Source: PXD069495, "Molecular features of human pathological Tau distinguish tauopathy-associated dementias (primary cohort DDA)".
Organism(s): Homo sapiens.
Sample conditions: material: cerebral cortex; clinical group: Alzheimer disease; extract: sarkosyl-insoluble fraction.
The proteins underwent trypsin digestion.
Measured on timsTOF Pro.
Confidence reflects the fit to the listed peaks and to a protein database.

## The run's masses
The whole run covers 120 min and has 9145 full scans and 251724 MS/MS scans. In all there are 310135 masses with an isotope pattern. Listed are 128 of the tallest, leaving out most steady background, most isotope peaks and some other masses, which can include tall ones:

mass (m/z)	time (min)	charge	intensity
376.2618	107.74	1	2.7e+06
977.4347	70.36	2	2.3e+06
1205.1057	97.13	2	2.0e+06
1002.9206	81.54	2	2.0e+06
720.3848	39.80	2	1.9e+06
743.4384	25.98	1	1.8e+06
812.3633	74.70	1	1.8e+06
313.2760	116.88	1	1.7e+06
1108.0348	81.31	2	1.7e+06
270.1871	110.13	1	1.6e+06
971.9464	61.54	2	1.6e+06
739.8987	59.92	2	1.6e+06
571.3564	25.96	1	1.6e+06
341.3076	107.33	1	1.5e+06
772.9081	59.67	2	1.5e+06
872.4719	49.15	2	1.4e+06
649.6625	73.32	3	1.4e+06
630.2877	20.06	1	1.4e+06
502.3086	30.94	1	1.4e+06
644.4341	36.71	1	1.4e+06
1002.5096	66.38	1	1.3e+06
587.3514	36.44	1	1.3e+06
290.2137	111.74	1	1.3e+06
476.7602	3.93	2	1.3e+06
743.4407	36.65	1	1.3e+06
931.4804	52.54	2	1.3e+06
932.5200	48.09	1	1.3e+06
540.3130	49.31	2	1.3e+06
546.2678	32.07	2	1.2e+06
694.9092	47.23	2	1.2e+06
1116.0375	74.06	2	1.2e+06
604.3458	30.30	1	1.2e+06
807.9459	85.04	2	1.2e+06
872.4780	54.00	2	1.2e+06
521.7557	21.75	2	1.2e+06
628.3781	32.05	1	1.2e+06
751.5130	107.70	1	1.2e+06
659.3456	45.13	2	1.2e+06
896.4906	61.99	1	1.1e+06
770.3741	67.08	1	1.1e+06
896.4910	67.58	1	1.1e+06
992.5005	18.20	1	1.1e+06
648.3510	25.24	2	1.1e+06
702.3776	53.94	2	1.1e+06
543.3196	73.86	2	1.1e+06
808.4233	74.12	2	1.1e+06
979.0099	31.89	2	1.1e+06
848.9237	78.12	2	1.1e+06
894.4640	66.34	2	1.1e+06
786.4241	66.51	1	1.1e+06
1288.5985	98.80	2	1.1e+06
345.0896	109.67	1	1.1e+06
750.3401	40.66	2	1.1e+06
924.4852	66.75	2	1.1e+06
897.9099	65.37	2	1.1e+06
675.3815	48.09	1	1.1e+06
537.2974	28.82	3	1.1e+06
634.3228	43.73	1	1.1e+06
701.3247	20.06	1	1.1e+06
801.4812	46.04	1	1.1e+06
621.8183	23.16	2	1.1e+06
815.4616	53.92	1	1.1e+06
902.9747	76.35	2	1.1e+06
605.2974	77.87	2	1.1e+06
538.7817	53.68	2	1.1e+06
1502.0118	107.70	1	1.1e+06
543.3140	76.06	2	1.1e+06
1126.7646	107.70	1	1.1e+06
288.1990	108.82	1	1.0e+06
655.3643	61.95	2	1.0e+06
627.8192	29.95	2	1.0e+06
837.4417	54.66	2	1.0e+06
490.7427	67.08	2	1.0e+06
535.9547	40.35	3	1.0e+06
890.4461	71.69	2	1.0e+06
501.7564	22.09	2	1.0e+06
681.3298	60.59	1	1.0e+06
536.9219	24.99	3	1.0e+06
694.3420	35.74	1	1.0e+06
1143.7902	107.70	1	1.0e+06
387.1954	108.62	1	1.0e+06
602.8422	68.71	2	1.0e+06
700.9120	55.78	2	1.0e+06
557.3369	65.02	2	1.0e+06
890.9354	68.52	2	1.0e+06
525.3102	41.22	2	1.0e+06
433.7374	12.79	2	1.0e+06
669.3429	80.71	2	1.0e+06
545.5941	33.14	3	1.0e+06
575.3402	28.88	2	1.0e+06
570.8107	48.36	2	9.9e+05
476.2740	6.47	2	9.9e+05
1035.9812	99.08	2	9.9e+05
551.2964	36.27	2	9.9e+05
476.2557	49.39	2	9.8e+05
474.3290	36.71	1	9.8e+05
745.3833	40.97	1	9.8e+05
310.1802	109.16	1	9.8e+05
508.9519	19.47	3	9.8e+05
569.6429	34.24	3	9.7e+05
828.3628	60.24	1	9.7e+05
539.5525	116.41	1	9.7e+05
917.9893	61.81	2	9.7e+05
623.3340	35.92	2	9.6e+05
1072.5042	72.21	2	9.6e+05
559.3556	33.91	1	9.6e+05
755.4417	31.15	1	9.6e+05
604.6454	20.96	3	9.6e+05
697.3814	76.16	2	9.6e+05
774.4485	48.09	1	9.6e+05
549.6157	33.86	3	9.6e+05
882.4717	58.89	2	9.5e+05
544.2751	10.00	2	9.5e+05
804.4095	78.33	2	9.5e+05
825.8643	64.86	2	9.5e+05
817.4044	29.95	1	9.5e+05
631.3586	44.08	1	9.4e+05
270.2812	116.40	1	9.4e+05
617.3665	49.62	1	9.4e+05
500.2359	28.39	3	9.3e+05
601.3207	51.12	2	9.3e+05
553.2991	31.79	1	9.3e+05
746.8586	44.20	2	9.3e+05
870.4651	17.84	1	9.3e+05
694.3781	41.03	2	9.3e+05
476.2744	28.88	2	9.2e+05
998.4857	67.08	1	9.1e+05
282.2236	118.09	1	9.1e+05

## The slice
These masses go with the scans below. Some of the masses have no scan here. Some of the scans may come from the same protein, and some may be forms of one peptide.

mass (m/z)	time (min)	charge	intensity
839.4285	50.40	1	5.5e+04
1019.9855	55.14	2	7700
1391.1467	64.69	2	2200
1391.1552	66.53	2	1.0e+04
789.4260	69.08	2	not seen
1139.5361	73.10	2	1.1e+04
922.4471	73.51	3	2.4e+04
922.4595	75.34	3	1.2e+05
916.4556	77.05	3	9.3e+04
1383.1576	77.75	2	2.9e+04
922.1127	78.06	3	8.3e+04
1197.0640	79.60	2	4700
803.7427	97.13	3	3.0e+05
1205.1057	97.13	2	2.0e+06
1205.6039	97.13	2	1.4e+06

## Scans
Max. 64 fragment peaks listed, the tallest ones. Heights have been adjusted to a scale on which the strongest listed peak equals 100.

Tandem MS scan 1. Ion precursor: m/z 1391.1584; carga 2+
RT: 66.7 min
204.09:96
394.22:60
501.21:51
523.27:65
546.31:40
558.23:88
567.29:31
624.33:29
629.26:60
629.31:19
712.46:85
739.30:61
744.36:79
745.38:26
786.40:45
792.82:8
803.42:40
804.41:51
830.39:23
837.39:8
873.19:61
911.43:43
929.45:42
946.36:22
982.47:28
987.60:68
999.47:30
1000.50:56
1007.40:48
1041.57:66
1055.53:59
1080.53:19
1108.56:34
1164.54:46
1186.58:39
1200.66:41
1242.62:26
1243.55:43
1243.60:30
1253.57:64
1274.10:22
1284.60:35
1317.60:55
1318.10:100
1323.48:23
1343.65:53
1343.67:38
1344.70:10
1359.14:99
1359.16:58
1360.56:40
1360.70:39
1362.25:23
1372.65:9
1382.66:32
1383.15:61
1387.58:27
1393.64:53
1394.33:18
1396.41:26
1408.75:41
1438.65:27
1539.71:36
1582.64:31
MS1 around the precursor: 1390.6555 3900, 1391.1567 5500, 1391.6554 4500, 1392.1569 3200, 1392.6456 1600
Top hit: AYHEQ(+0.98)LSVAEITNAC(+71.04)FEPANQM(+15.99)VK (prob. 0.45)
From: Tubulin alpha-1B chain (TUBA1B, P68363) (or a close relative), if the peptide is right
Fragment annotation: [(803.42, "y7"), (1253.57, "y10"), (1438.65, "y12"), (1539.71, "y13"), (1274.10, "y22(2+)"), (501.21, "b4"), (929.45, "b8"), (1000.50, "b9"), (1242.62, "b11"), (1343.65, "b12"), (1318.10, "b23(2+)"), (786.40, "y7-NH3"), (911.43, "b8-H2O"), (982.47, "b9-H2O"), (1382.66, "precursor-NH3(2+)"), (558.23, "internal PANQM(+15.99)"), (1383.15, "precursor-NH3(2+) 13C")]

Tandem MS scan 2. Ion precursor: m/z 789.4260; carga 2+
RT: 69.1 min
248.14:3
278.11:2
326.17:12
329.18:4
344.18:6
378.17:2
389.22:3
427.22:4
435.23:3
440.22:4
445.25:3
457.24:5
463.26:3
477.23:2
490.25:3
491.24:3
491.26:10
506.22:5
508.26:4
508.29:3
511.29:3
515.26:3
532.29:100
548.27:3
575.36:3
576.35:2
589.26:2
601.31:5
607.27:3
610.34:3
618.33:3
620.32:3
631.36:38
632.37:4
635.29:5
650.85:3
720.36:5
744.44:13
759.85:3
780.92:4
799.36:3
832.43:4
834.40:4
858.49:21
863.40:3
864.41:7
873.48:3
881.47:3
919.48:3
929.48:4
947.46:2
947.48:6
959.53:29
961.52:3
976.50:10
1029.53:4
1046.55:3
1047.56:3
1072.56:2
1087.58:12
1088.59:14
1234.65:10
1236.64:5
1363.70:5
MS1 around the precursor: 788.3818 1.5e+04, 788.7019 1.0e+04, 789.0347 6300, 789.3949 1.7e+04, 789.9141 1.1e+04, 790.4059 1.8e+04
Top hit: LTEFQTNLVPYPR (prob. 0.99)
From: Tubulin alpha-1B chain (TUBA1B, P68363) (or a close relative)
Fragment annotation: [(435.23, "y3"), (532.29, "y4"), (631.36, "y5"), (744.44, "y6"), (858.49, "y7"), (959.53, "y8"), (1087.58, "y9"), (1234.65, "y10"), (1363.70, "y11"), (344.18, "b3"), (491.26, "b4"), (720.36, "b6"), (834.40, "b7"), (947.48, "b8"), (1046.55, "b9"), (515.26, "y4-NH3"), (326.17, "b3-H2O"), (601.31, "b5-H2O"), (929.48, "b8-H2O"), (1029.53, "b9-NH3"), (463.26, "a4"), (780.92, "precursor-NH3(2+)"), (329.18, "internal TNL"), (378.17, "internal TEF"), (457.24, "internal QTNL"), (506.22, "internal TEFQ"), (1047.56, "b9 13C"), (1088.59, "y9 13C")]

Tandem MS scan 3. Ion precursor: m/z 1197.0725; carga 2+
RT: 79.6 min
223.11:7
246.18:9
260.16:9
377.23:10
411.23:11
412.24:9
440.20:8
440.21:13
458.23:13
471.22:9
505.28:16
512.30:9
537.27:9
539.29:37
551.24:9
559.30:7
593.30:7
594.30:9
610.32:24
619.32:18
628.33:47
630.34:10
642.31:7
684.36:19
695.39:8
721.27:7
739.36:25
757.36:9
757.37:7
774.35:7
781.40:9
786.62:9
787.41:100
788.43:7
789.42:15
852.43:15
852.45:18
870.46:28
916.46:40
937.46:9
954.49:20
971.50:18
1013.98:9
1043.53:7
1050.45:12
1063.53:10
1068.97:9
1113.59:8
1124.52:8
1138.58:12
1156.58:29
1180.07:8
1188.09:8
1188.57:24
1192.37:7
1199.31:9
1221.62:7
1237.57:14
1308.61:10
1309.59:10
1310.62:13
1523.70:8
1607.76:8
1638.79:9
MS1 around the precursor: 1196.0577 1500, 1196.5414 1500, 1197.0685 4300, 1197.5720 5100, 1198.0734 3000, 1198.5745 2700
Top hit: EQLSVAEITNAC(+71.04)FEPANQMVK (prob. 0.99)
From: Tubulin alpha-1B chain (TUBA1B, P68363) (or a close relative)
Fragment annotation: [(246.18, "y2"), (377.23, "y3"), (505.28, "y4"), (619.32, "y5"), (787.41, "y7"), (916.46, "y8"), (1063.53, "y9"), (1237.57, "y10"), (1308.61, "y11"), (1523.70, "y13"), (628.33, "b6"), (757.37, "b7"), (870.46, "b8"), (971.50, "b9"), (1156.58, "b11"), (440.21, "b4-H2O"), (539.29, "b5-H2O"), (610.32, "b6-H2O"), (739.36, "b7-H2O"), (852.45, "b8-H2O"), (1138.58, "b11-H2O"), (1188.57, "precursor-NH3(2+)")]

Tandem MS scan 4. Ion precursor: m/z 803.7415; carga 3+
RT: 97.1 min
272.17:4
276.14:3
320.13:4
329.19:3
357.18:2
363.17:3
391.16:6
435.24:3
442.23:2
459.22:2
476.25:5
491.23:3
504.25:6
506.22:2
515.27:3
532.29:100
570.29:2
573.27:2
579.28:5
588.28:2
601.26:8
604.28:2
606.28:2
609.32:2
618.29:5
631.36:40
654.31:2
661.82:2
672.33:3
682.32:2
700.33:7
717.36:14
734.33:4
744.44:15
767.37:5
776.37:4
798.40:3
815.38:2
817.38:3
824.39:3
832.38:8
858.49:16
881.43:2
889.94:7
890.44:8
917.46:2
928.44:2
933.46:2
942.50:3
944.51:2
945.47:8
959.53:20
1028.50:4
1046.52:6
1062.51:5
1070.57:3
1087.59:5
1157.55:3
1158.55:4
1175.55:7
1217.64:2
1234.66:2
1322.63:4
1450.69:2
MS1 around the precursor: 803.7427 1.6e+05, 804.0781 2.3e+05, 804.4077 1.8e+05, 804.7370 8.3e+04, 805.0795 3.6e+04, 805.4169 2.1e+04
Against scan 2, this peptide measures about 831.37 Da heavier. Recurring here: that scan's y3, y4, y5, y6, y7, y8, y9 and y10. Moved by the same mass: scan 2's b3 to 1175.55 (b11 here), b4 to 1322.63 (b12 here).
Top hit: FDGALNVDLTEFQTNLVPYPR (prob. 0.99)
From: Tubulin alpha-1B chain (TUBA1B, P68363) (or a close relative)
Fragment annotation: [(272.17, "y2"), (435.24, "y3"), (532.29, "y4"), (631.36, "y5"), (744.44, "y6"), (858.49, "y7"), (959.53, "y8"), (1087.59, "y9"), (1234.66, "y10"), (320.13, "b3"), (391.16, "b4"), (504.25, "b5"), (618.29, "b6"), (717.36, "b7"), (832.38, "b8"), (945.47, "b9"), (1046.52, "b10"), (1175.55, "b11"), (1322.63, "b12"), (1450.69, "b13"), (515.27, "y4-NH3"), (942.50, "y8-NH3"), (1070.57, "y9-NH3"), (1217.64, "y10-NH3"), (609.32, "y10-NH3(2+)"), (601.26, "b6-NH3"), (700.33, "b7-NH3"), (928.44, "b9-NH3"), (1028.50, "b10-H2O"), (1157.55, "b11-H2O"), (363.17, "a4"), (476.25, "a5"), (357.18, "internal DGAL"), (491.23, "internal FQTN"), (506.22, "internal TEFQ"), (1158.55, "b11-H2O 13C")]

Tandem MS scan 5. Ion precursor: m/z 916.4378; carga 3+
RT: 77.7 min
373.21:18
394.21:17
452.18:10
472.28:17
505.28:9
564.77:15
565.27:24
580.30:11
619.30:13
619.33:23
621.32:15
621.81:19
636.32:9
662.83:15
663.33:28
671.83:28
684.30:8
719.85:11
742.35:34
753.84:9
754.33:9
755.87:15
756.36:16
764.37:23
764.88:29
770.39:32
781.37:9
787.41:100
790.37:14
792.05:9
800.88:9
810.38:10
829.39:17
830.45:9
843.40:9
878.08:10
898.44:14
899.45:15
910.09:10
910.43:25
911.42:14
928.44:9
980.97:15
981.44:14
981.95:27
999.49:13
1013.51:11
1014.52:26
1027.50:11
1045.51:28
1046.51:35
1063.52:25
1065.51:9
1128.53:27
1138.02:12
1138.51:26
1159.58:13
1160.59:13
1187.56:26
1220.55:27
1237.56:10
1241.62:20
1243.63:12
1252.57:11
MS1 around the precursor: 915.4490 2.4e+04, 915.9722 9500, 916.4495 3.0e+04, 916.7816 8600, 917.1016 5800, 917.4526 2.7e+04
Relative to scan 3, the neutral mass is about 354.16 Da heavier. Recurring here: that scan's y4, y5, y7, y9 and y10.
Top hit: AYHEQLSVAEITN(-17.03)AC(+71.04)FEPANQMVK (prob. 0.70)
From: Tubulin alpha-1B chain (TUBA1B, P68363) (or a close relative), if the peptide is right
Fragment annotation: [(505.28, "y4"), (619.33, "y5"), (787.41, "y7"), (394.21, "y7(2+)"), (1063.52, "y9"), (1237.56, "y10"), (619.30, "y10(2+)"), (753.84, "y13(2+)"), (810.38, "y14(2+)"), (910.43, "y16(2+)"), (742.35, "b6"), (829.39, "b7"), (928.44, "b8"), (999.49, "b9"), (1128.53, "b10"), (564.77, "b10(2+)"), (1241.62, "b11"), (621.32, "b11(2+)"), (671.83, "b12(2+)"), (755.87, "b14(2+)"), (770.39, "y7-NH3"), (898.44, "y8-H2O"), (1045.51, "y9-H2O"), (1046.51, "y9-NH3"), (1220.55, "y10-NH3"), (911.42, "b8-NH3"), (662.83, "b12-H2O(2+)"), (663.33, "b12-NH3(2+)"), (899.45, "y8-H2O 13C")]

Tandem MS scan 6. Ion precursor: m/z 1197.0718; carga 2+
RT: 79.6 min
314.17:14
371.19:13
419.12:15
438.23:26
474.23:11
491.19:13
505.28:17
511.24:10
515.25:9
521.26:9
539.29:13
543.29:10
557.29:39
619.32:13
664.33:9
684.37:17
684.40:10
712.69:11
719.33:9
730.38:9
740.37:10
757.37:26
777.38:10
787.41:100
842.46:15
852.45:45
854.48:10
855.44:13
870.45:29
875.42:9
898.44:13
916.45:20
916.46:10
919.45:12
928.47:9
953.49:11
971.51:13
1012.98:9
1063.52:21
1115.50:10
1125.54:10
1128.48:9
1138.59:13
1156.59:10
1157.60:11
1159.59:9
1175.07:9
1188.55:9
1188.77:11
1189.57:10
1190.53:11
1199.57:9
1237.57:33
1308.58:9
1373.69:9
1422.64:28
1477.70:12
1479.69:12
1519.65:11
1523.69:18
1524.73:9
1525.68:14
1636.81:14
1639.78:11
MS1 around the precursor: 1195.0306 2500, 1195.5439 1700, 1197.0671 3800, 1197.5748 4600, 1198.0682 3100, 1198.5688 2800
The same precursor as scan 3 and at about the same time. Recurring here: that scan's b11, y4, y5, y7, y8, y9, y10 and y13.
Top hit: EQLSVAEITNAC(+71.04)FEPANQMVK (prob. 0.99)
From: Tubulin alpha-1B chain (TUBA1B, P68363) (or a close relative)
Fragment annotation: [(505.28, "y4"), (619.32, "y5"), (787.41, "y7"), (916.46, "y8"), (1063.52, "y9"), (1237.57, "y10"), (1422.64, "y12"), (1523.69, "y13"), (1636.81, "y14"), (371.19, "b3"), (557.29, "b5"), (757.37, "b7"), (870.45, "b8"), (971.51, "b9"), (1156.59, "b11"), (1477.70, "b13"), (898.44, "y8-H2O"), (539.29, "b5-H2O"), (852.45, "b8-H2O"), (953.49, "b9-H2O"), (1138.59, "b11-H2O"), (842.46, "a8"), (1188.55, "precursor-NH3(2+)"), (314.17, "internal AEI"), (1157.60, "b11 13C")]

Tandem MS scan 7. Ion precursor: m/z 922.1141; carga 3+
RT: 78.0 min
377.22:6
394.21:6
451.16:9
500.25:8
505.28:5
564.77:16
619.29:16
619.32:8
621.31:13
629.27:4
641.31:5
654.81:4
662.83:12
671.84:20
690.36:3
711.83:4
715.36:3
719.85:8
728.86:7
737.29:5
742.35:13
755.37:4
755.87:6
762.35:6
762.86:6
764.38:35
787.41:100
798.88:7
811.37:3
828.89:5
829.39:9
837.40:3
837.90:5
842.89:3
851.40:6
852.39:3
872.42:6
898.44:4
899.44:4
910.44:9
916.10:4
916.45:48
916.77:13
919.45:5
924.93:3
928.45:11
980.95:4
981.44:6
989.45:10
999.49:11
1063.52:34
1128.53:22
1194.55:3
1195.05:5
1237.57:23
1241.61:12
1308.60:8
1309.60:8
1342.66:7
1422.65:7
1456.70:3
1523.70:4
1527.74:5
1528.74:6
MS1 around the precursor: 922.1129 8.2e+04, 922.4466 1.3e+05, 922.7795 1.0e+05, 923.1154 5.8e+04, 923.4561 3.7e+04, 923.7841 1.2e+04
Compared with scan 3, the neutral mass is about 371.19 Da heavier. Shared peaks include that scan's y4, y5, y7, y8, y9, y10, y11 and y13. Shifted by that mass: scan 3's b9 to 1342.66 (b12 here).
Top hit: AYHEQLSVAEITNAC(+71.04)FEPANQMVK (prob. 0.99)
From: Tubulin alpha-1B chain (TUBA1B, P68363) (or a close relative)
Fragment annotation: [(377.22, "y3"), (505.28, "y4"), (619.32, "y5"), (690.36, "y6"), (787.41, "y7"), (394.21, "y7(2+)"), (916.45, "y8"), (1063.52, "y9"), (1237.57, "y10"), (619.29, "y10(2+)"), (1308.60, "y11"), (654.81, "y11(2+)"), (1422.65, "y12"), (711.83, "y12(2+)"), (1523.70, "y13"), (762.35, "y13(2+)"), (629.27, "b5"), (742.35, "b6"), (829.39, "b7"), (928.45, "b8"), (999.49, "b9"), (500.25, "b9(2+)"), (1128.53, "b10"), (564.77, "b10(2+)"), (1241.61, "b11"), (621.31, "b11(2+)"), (1342.66, "b12"), (671.84, "b12(2+)"), (1456.70, "b13"), (728.86, "b13(2+)"), (1527.74, "b14"), (764.38, "b14(2+)"), (851.40, "b15(2+)"), (924.93, "b16(2+)"), (989.45, "b17(2+)"), (1194.55, "b21(2+)"), (1309.60, "b23(2+)"), (898.44, "y8-H2O"), (899.44, "y8-NH3"), (811.37, "b7-H2O"), (910.44, "b8-H2O"), (662.83, "b12-H2O(2+)"), (719.85, "b13-H2O(2+)"), (755.37, "b14-H2O(2+)"), (755.87, "b14-NH3(2+)"), (842.89, "b15-NH3(2+)"), (980.95, "b17-NH3(2+)"), (916.10, "precursor-H2O(3+)"), (451.16, "internal C(+71.04)FE"), (641.31, "internal PANQMV"), (762.86, "y13(2+) 13C"), (981.44, "b17-NH3(2+) 13C"), (1195.05, "b21(2+) 13C"), (1528.74, "b14 13C")]

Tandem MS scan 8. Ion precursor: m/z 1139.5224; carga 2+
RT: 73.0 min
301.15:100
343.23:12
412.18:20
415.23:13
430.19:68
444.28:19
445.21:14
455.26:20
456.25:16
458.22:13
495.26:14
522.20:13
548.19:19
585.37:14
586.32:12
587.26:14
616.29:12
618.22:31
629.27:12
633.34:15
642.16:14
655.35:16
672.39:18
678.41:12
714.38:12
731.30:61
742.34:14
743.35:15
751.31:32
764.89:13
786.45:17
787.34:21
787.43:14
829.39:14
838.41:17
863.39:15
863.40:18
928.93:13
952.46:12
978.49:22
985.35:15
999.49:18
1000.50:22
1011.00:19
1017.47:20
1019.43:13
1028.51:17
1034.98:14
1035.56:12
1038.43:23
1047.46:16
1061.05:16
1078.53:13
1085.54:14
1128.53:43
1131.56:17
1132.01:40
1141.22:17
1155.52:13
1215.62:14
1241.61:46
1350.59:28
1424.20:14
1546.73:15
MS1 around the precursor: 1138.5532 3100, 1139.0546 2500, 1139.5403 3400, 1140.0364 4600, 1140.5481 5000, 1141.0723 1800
Compared with scan 7, this peptide measures about 486.29 Da lighter. Recurring here: that scan's b5, b6, b7, b9, b10 and b11.
Top hit: AYHEQLSVAEITNAC(+71.04)FEPAN (prob. 0.99)
From: Tubulin alpha-1B chain (TUBA1B, P68363) (or a close relative)
Fragment annotation: [(301.15, "y3"), (430.19, "y4"), (751.31, "y6"), (1350.59, "y12"), (629.27, "b5"), (742.34, "b6"), (829.39, "b7"), (999.49, "b9"), (1128.53, "b10"), (1241.61, "b11"), (412.18, "y4-H2O"), (1019.43, "y9-H2O"), (445.21, "internal FEPA"), (522.20, "internal AC(+71.04)FE"), (1000.50, "b9 13C")]

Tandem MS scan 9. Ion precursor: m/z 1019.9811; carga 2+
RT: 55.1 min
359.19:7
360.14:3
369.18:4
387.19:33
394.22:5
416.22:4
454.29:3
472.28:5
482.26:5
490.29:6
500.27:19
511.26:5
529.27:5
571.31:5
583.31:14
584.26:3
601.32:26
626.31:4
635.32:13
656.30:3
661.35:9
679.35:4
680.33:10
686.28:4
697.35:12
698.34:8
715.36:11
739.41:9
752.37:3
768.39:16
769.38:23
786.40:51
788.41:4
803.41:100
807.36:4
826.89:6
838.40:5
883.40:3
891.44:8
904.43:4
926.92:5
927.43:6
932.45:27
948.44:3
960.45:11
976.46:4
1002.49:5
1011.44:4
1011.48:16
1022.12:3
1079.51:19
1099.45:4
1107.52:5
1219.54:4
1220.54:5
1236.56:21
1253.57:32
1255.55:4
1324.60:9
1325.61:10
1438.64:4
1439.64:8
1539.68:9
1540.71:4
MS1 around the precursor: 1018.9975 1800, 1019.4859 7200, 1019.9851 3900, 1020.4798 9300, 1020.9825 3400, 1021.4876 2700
Top hit: SVAEITNAC(+71.04)FEPANQM(+15.99)VK (prob. 0.95)
From: Tubulin alpha-1B chain (TUBA1B, P68363) (or a close relative)
Fragment annotation: [(635.32, "y5"), (803.41, "y7"), (932.45, "y8"), (1079.51, "y9"), (1253.57, "y10"), (1324.60, "y11"), (1438.64, "y12"), (1539.68, "y13"), (826.89, "y14(2+)"), (926.92, "y16(2+)"), (976.46, "y17(2+)"), (387.19, "b4"), (500.27, "b5"), (601.32, "b6"), (715.36, "b7"), (786.40, "b8"), (960.45, "b9"), (1107.52, "b10"), (1236.56, "b11"), (739.41, "y7-CH4SO"), (369.18, "b4-H2O"), (482.26, "b5-H2O"), (583.31, "b6-H2O"), (697.35, "b7-H2O"), (698.34, "b7-NH3"), (768.39, "b8-H2O"), (769.38, "b8-NH3"), (1219.54, "b11-NH3"), (359.19, "a4"), (472.28, "a5"), (1011.48, "precursor-NH3(2+)"), (1220.54, "b11-NH3 13C"), (1325.61, "y11 13C")]

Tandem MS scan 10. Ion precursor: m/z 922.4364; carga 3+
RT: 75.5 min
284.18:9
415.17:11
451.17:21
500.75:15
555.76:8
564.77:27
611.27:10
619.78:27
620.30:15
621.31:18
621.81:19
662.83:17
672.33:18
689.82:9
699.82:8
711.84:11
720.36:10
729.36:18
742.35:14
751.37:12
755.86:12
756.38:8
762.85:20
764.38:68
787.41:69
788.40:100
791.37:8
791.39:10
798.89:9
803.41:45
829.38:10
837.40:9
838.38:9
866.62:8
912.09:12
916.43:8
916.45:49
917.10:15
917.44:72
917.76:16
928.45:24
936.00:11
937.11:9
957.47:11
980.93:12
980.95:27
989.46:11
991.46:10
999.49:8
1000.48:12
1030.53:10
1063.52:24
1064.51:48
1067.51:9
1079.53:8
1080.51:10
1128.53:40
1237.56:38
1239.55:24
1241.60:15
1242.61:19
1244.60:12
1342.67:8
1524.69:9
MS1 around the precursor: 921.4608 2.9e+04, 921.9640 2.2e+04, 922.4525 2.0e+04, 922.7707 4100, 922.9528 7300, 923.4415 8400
Against scan 7, the neutral mass is about 0.97 Da heavier. Shared peaks include that scan's b8, b9, b10, b10(2+), b11(2+), b12, b14(2+) and b17(2+). Shifted by that mass, divided by the ion's charge: that scan's y5 to 620.30, y9 to 1064.51, y10(2+) to 619.78, y13 to 1524.69, y13(2+) to 762.85.
Top hit: AYHEQLSVAEITNAC(+71.04)FEPAN(+0.98)QMVK (prob. 0.70) / AYHEQLSVAEITNAC(+71.04)FEPANQ(+0.98)MVK (prob. 0.20)
From: Tubulin alpha-1B chain (TUBA1B, P68363) (or a close relative)
Fragment annotation, taking the likeliest candidate: [(620.30, "y5"), (788.40, "y7"), (917.44, "y8"), (1064.51, "y9"), (619.78, "y10(2+)"), (1524.69, "y13"), (762.85, "y13(2+)"), (742.35, "b6"), (829.38, "b7"), (928.45, "b8"), (999.49, "b9"), (1128.53, "b10"), (564.77, "b10(2+)"), (621.31, "b11(2+)"), (1342.67, "b12"), (764.38, "b14(2+)"), (989.46, "b17(2+)"), (611.27, "b5-H2O"), (555.76, "b10-H2O(2+)"), (662.83, "b12-H2O(2+)"), (720.36, "b13-NH3(2+)"), (755.86, "b14-NH3(2+)"), (980.95, "b17-NH3(2+)"), (916.43, "precursor-H2O(3+)"), (451.17, "internal C(+71.04)FE"), (621.81, "b11(2+) 13C")]

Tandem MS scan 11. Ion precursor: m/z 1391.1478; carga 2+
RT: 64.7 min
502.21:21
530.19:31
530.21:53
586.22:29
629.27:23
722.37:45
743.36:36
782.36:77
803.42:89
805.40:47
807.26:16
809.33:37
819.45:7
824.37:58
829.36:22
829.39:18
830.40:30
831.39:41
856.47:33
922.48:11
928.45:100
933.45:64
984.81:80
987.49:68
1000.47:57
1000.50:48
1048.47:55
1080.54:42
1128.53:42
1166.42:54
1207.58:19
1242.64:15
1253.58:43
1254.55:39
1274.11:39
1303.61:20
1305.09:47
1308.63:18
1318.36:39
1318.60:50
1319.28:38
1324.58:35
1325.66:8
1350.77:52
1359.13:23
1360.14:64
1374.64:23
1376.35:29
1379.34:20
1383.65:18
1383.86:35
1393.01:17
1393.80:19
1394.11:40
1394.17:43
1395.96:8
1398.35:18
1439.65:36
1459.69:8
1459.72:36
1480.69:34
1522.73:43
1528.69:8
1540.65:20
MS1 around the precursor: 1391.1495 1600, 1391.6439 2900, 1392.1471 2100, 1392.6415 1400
Top hit: unidentified

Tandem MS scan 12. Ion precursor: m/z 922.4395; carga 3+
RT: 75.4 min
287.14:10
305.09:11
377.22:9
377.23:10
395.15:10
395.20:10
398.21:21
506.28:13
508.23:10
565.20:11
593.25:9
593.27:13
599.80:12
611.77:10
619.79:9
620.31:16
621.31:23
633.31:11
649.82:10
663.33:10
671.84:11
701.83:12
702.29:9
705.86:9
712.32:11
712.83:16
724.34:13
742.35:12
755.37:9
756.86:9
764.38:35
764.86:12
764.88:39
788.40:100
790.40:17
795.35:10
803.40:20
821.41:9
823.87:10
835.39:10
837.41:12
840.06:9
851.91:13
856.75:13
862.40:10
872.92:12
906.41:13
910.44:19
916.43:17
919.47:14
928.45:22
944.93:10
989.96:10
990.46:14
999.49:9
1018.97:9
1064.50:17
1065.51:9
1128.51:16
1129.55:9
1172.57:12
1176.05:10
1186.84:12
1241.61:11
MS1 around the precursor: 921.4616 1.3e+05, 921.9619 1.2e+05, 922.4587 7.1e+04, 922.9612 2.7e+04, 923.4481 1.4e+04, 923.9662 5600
Compared with scan 7, the neutral mass is about 0.98 Da heavier. Shared peaks include that scan's b8, b9, b10, b11, b11(2+), b12(2+), b14(2+) and y3. Moved by the same mass, divided by the ion's charge: scan 7's y5 to 620.31, y7 to 788.40, y9 to 1064.50, y10(2+) to 619.79, y12(2+) to 712.32.
Top hit: AYHEQLSVAEITNAC(+71.04)FEPAN(+0.98)QMVK (prob. 0.60) / AYHEQLSVAEITNAC(+71.04)FEPANQ(+0.98)MVK (prob. 0.25)
From: Tubulin alpha-1B chain (TUBA1B, P68363) (or a close relative)
Fragment annotation, taking the likeliest candidate: [(377.22, "y3"), (620.31, "y5"), (788.40, "y7"), (1064.50, "y9"), (619.79, "y10(2+)"), (712.32, "y12(2+)"), (742.35, "b6"), (928.45, "b8"), (999.49, "b9"), (1128.51, "b10"), (1241.61, "b11"), (621.31, "b11(2+)"), (671.84, "b12(2+)"), (764.38, "b14(2+)"), (724.34, "b6-H2O"), (910.44, "b8-H2O"), (663.33, "b12-NH3(2+)"), (755.37, "b14-H2O(2+)"), (916.43, "precursor-H2O(3+)"), (287.14, "internal TNA"), (764.88, "b14(2+) 13C")]

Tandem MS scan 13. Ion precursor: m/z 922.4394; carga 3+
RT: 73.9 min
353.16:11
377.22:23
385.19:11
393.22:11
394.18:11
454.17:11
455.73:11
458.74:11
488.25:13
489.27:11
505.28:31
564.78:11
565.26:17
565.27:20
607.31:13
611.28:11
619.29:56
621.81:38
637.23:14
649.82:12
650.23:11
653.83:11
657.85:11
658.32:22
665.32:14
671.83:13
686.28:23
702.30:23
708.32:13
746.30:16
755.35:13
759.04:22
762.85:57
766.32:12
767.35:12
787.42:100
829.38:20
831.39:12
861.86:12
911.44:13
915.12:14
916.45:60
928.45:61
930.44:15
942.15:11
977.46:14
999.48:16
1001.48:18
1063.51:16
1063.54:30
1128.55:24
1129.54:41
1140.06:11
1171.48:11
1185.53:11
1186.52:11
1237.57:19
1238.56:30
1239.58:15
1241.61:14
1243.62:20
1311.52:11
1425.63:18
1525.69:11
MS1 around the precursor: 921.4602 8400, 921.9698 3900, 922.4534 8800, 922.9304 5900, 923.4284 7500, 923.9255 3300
Against scan 7, the neutral mass is about 0.98 Da heavier. The peaks in common include that scan's b12(2+), y3, y4, y7, y8, y9, y10 and y10(2+). Moved by the same mass, divided by the ion's charge: scan 7's y13(2+) to 762.85.
Top hit: AYHEQLSVAEITN(+0.98)AC(+71.04)FEPANQMVK (prob. 0.75) / AYHEQLSVAEITNAC(+71.04)FEPANQMVK as its M+1 isotope (prob. 0.25)
From: Tubulin alpha-1B chain (TUBA1B, P68363) (or a close relative)
Fragment annotation, taking the likeliest candidate: [(377.22, "y3"), (505.28, "y4"), (787.42, "y7"), (916.45, "y8"), (1063.54, "y9"), (1237.57, "y10"), (619.29, "y10(2+)"), (762.85, "y13(2+)"), (829.38, "b7"), (928.45, "b8"), (999.48, "b9"), (1128.55, "b10"), (564.78, "b10(2+)"), (1241.61, "b11"), (671.83, "b12(2+)"), (488.25, "y4-NH3"), (911.44, "b8-NH3"), (455.73, "b8-H2O(2+)"), (1186.52, "b21-NH3(2+)")]

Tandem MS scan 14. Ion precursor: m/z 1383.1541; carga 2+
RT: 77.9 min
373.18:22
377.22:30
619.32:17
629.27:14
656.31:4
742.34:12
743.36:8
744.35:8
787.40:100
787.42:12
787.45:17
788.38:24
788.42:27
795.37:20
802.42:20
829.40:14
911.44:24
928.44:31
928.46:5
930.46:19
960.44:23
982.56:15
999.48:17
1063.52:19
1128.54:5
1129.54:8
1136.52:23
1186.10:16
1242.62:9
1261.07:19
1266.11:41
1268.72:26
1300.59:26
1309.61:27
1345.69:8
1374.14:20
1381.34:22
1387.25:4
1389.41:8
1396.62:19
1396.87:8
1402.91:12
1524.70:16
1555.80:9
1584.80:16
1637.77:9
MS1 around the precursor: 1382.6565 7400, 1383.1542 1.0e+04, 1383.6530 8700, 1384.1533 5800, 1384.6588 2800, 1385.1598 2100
Relative to scan 7, the neutral mass is about 0.97 Da heavier. Recurring here: scan 7's b7, b8, b9, b10, y3, y5, y7 and y9. Moved by the same mass: that scan's y13 to 1524.70.
Top hit: AYHEQLSVAEITN(+0.98)AC(+71.04)FEPANQMVK (prob. 0.80)
From: Tubulin alpha-1B chain (TUBA1B, P68363) (or a close relative), if the peptide is right
Fragment annotation: [(377.22, "y3"), (619.32, "y5"), (787.40, "y7"), (1063.52, "y9"), (1524.70, "y13"), (1637.77, "y14"), (1266.11, "y22(2+)"), (629.27, "b5"), (742.34, "b6"), (829.40, "b7"), (928.46, "b8"), (999.48, "b9"), (1128.54, "b10"), (960.44, "y17-NH3(2+)"), (911.44, "b8-NH3"), (1374.14, "precursor-H2O(2+)")]

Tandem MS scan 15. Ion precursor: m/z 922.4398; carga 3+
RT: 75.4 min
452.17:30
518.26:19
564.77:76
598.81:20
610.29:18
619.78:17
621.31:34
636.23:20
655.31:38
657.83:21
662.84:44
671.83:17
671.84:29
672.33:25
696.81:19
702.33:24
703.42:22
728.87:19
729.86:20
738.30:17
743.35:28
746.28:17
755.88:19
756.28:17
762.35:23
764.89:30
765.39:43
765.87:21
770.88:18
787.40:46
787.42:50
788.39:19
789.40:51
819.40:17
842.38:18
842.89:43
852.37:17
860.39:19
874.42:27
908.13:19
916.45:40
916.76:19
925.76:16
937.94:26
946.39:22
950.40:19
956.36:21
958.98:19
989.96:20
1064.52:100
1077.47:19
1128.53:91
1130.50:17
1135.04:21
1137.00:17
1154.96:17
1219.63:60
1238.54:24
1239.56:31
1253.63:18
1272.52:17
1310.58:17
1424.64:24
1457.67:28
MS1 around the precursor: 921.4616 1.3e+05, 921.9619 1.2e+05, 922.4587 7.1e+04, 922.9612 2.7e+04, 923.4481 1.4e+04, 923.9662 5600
Top hit: no confident match

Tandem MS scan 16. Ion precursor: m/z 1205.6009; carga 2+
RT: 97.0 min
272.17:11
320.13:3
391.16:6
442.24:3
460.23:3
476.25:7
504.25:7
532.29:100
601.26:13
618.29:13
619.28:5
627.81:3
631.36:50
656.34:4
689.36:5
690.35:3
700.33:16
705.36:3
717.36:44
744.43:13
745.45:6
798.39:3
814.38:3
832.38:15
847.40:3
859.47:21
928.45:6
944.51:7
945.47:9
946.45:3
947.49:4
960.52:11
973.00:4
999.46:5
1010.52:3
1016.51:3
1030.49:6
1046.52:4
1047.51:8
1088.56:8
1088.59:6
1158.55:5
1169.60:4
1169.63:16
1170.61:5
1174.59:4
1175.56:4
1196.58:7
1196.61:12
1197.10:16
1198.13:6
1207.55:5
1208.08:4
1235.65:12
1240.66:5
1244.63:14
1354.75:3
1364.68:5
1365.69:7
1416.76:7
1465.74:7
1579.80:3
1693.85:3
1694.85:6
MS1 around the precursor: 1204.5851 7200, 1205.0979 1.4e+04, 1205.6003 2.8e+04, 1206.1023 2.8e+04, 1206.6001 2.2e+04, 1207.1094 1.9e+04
Against scan 4, the neutral mass is about 0.98 Da heavier. Recurring here: scan 4's b8, b9, b10, b11, y2, y4, y5 and y6. Shifted by that mass: scan 4's y7 to 859.47, y8 to 960.52, y9 to 1088.56, y10 to 1235.65.
Top hit: FDGALNVDLTEFQTN(+0.98)LVPYPR (prob. 0.99)
From: Tubulin alpha-1B chain (TUBA1B, P68363) (or a close relative)
Fragment annotation: [(272.17, "y2"), (532.29, "y4"), (631.36, "y5"), (744.43, "y6"), (859.47, "y7"), (960.52, "y8"), (1088.56, "y9"), (1235.65, "y10"), (1364.68, "y11"), (1465.74, "y12"), (1693.85, "y14"), (1010.52, "y17(2+)"), (320.13, "b3"), (391.16, "b4"), (504.25, "b5"), (618.29, "b6"), (717.36, "b7"), (832.38, "b8"), (945.47, "b9"), (1046.52, "b10"), (1175.56, "b11"), (601.26, "b6-NH3"), (700.33, "b7-NH3"), (814.38, "b8-H2O"), (928.45, "b9-NH3"), (1158.55, "b11-NH3"), (476.25, "a5"), (689.36, "a7"), (1196.58, "precursor-H2O(2+)"), (1197.10, "precursor-NH3(2+)"), (1365.69, "y11 13C"), (1694.85, "y14 13C")]

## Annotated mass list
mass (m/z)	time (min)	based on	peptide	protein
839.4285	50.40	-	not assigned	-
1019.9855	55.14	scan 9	SVAEITNAC(+71.04)FEPANQM(+15.99)VK	TUBA1B (or a close relative)
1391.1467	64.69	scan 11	not assigned	-
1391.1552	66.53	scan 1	AYHEQ(+0.98)LSVAEITNAC(+71.04)FEPANQM(+15.99)VK (only a guess)	TUBA1B (or a close relative), if the peptide is right
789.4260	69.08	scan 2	LTEFQTNLVPYPR	TUBA1B (or a close relative)
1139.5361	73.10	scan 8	AYHEQLSVAEITNAC(+71.04)FEPAN	TUBA1B (or a close relative)
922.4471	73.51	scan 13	AYHEQLSVAEITN(+0.98)AC(+71.04)FEPANQMVK (uncertain)	TUBA1B (or a close relative)
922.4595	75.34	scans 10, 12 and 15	AYHEQLSVAEITNAC(+71.04)FEPAN(+0.98)QMVK (site uncertain)	TUBA1B (or a close relative)
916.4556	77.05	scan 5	AYHEQLSVAEITN(-17.03)AC(+71.04)FEPANQMVK (uncertain)	TUBA1B (or a close relative), if the peptide is right
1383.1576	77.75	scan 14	AYHEQLSVAEITN(+0.98)AC(+71.04)FEPANQMVK (uncertain)	TUBA1B (or a close relative), if the peptide is right
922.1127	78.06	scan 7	AYHEQLSVAEITNAC(+71.04)FEPANQMVK	TUBA1B (or a close relative)
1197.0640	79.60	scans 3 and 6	EQLSVAEITNAC(+71.04)FEPANQMVK	TUBA1B (or a close relative)
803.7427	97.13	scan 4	FDGALNVDLTEFQTNLVPYPR	TUBA1B (or a close relative)
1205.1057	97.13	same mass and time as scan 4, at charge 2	FDGALNVDLTEFQTNLVPYPR	TUBA1B (or a close relative)
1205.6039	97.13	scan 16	FDGALNVDLTEFQTN(+0.98)LVPYPR	TUBA1B (or a close relative)

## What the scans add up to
- Scans 2, 3, 4, 6, 7, 8, 9, 10, 12, 13 and 16: 6 peptides of Tubulin alpha-1B chain (TUBA1B, P68363). These scans cover residues 244-264 and 281-304 of its 451 residues. Each could also come from a close relative. Scans 1, 5 and 14 may belong here too.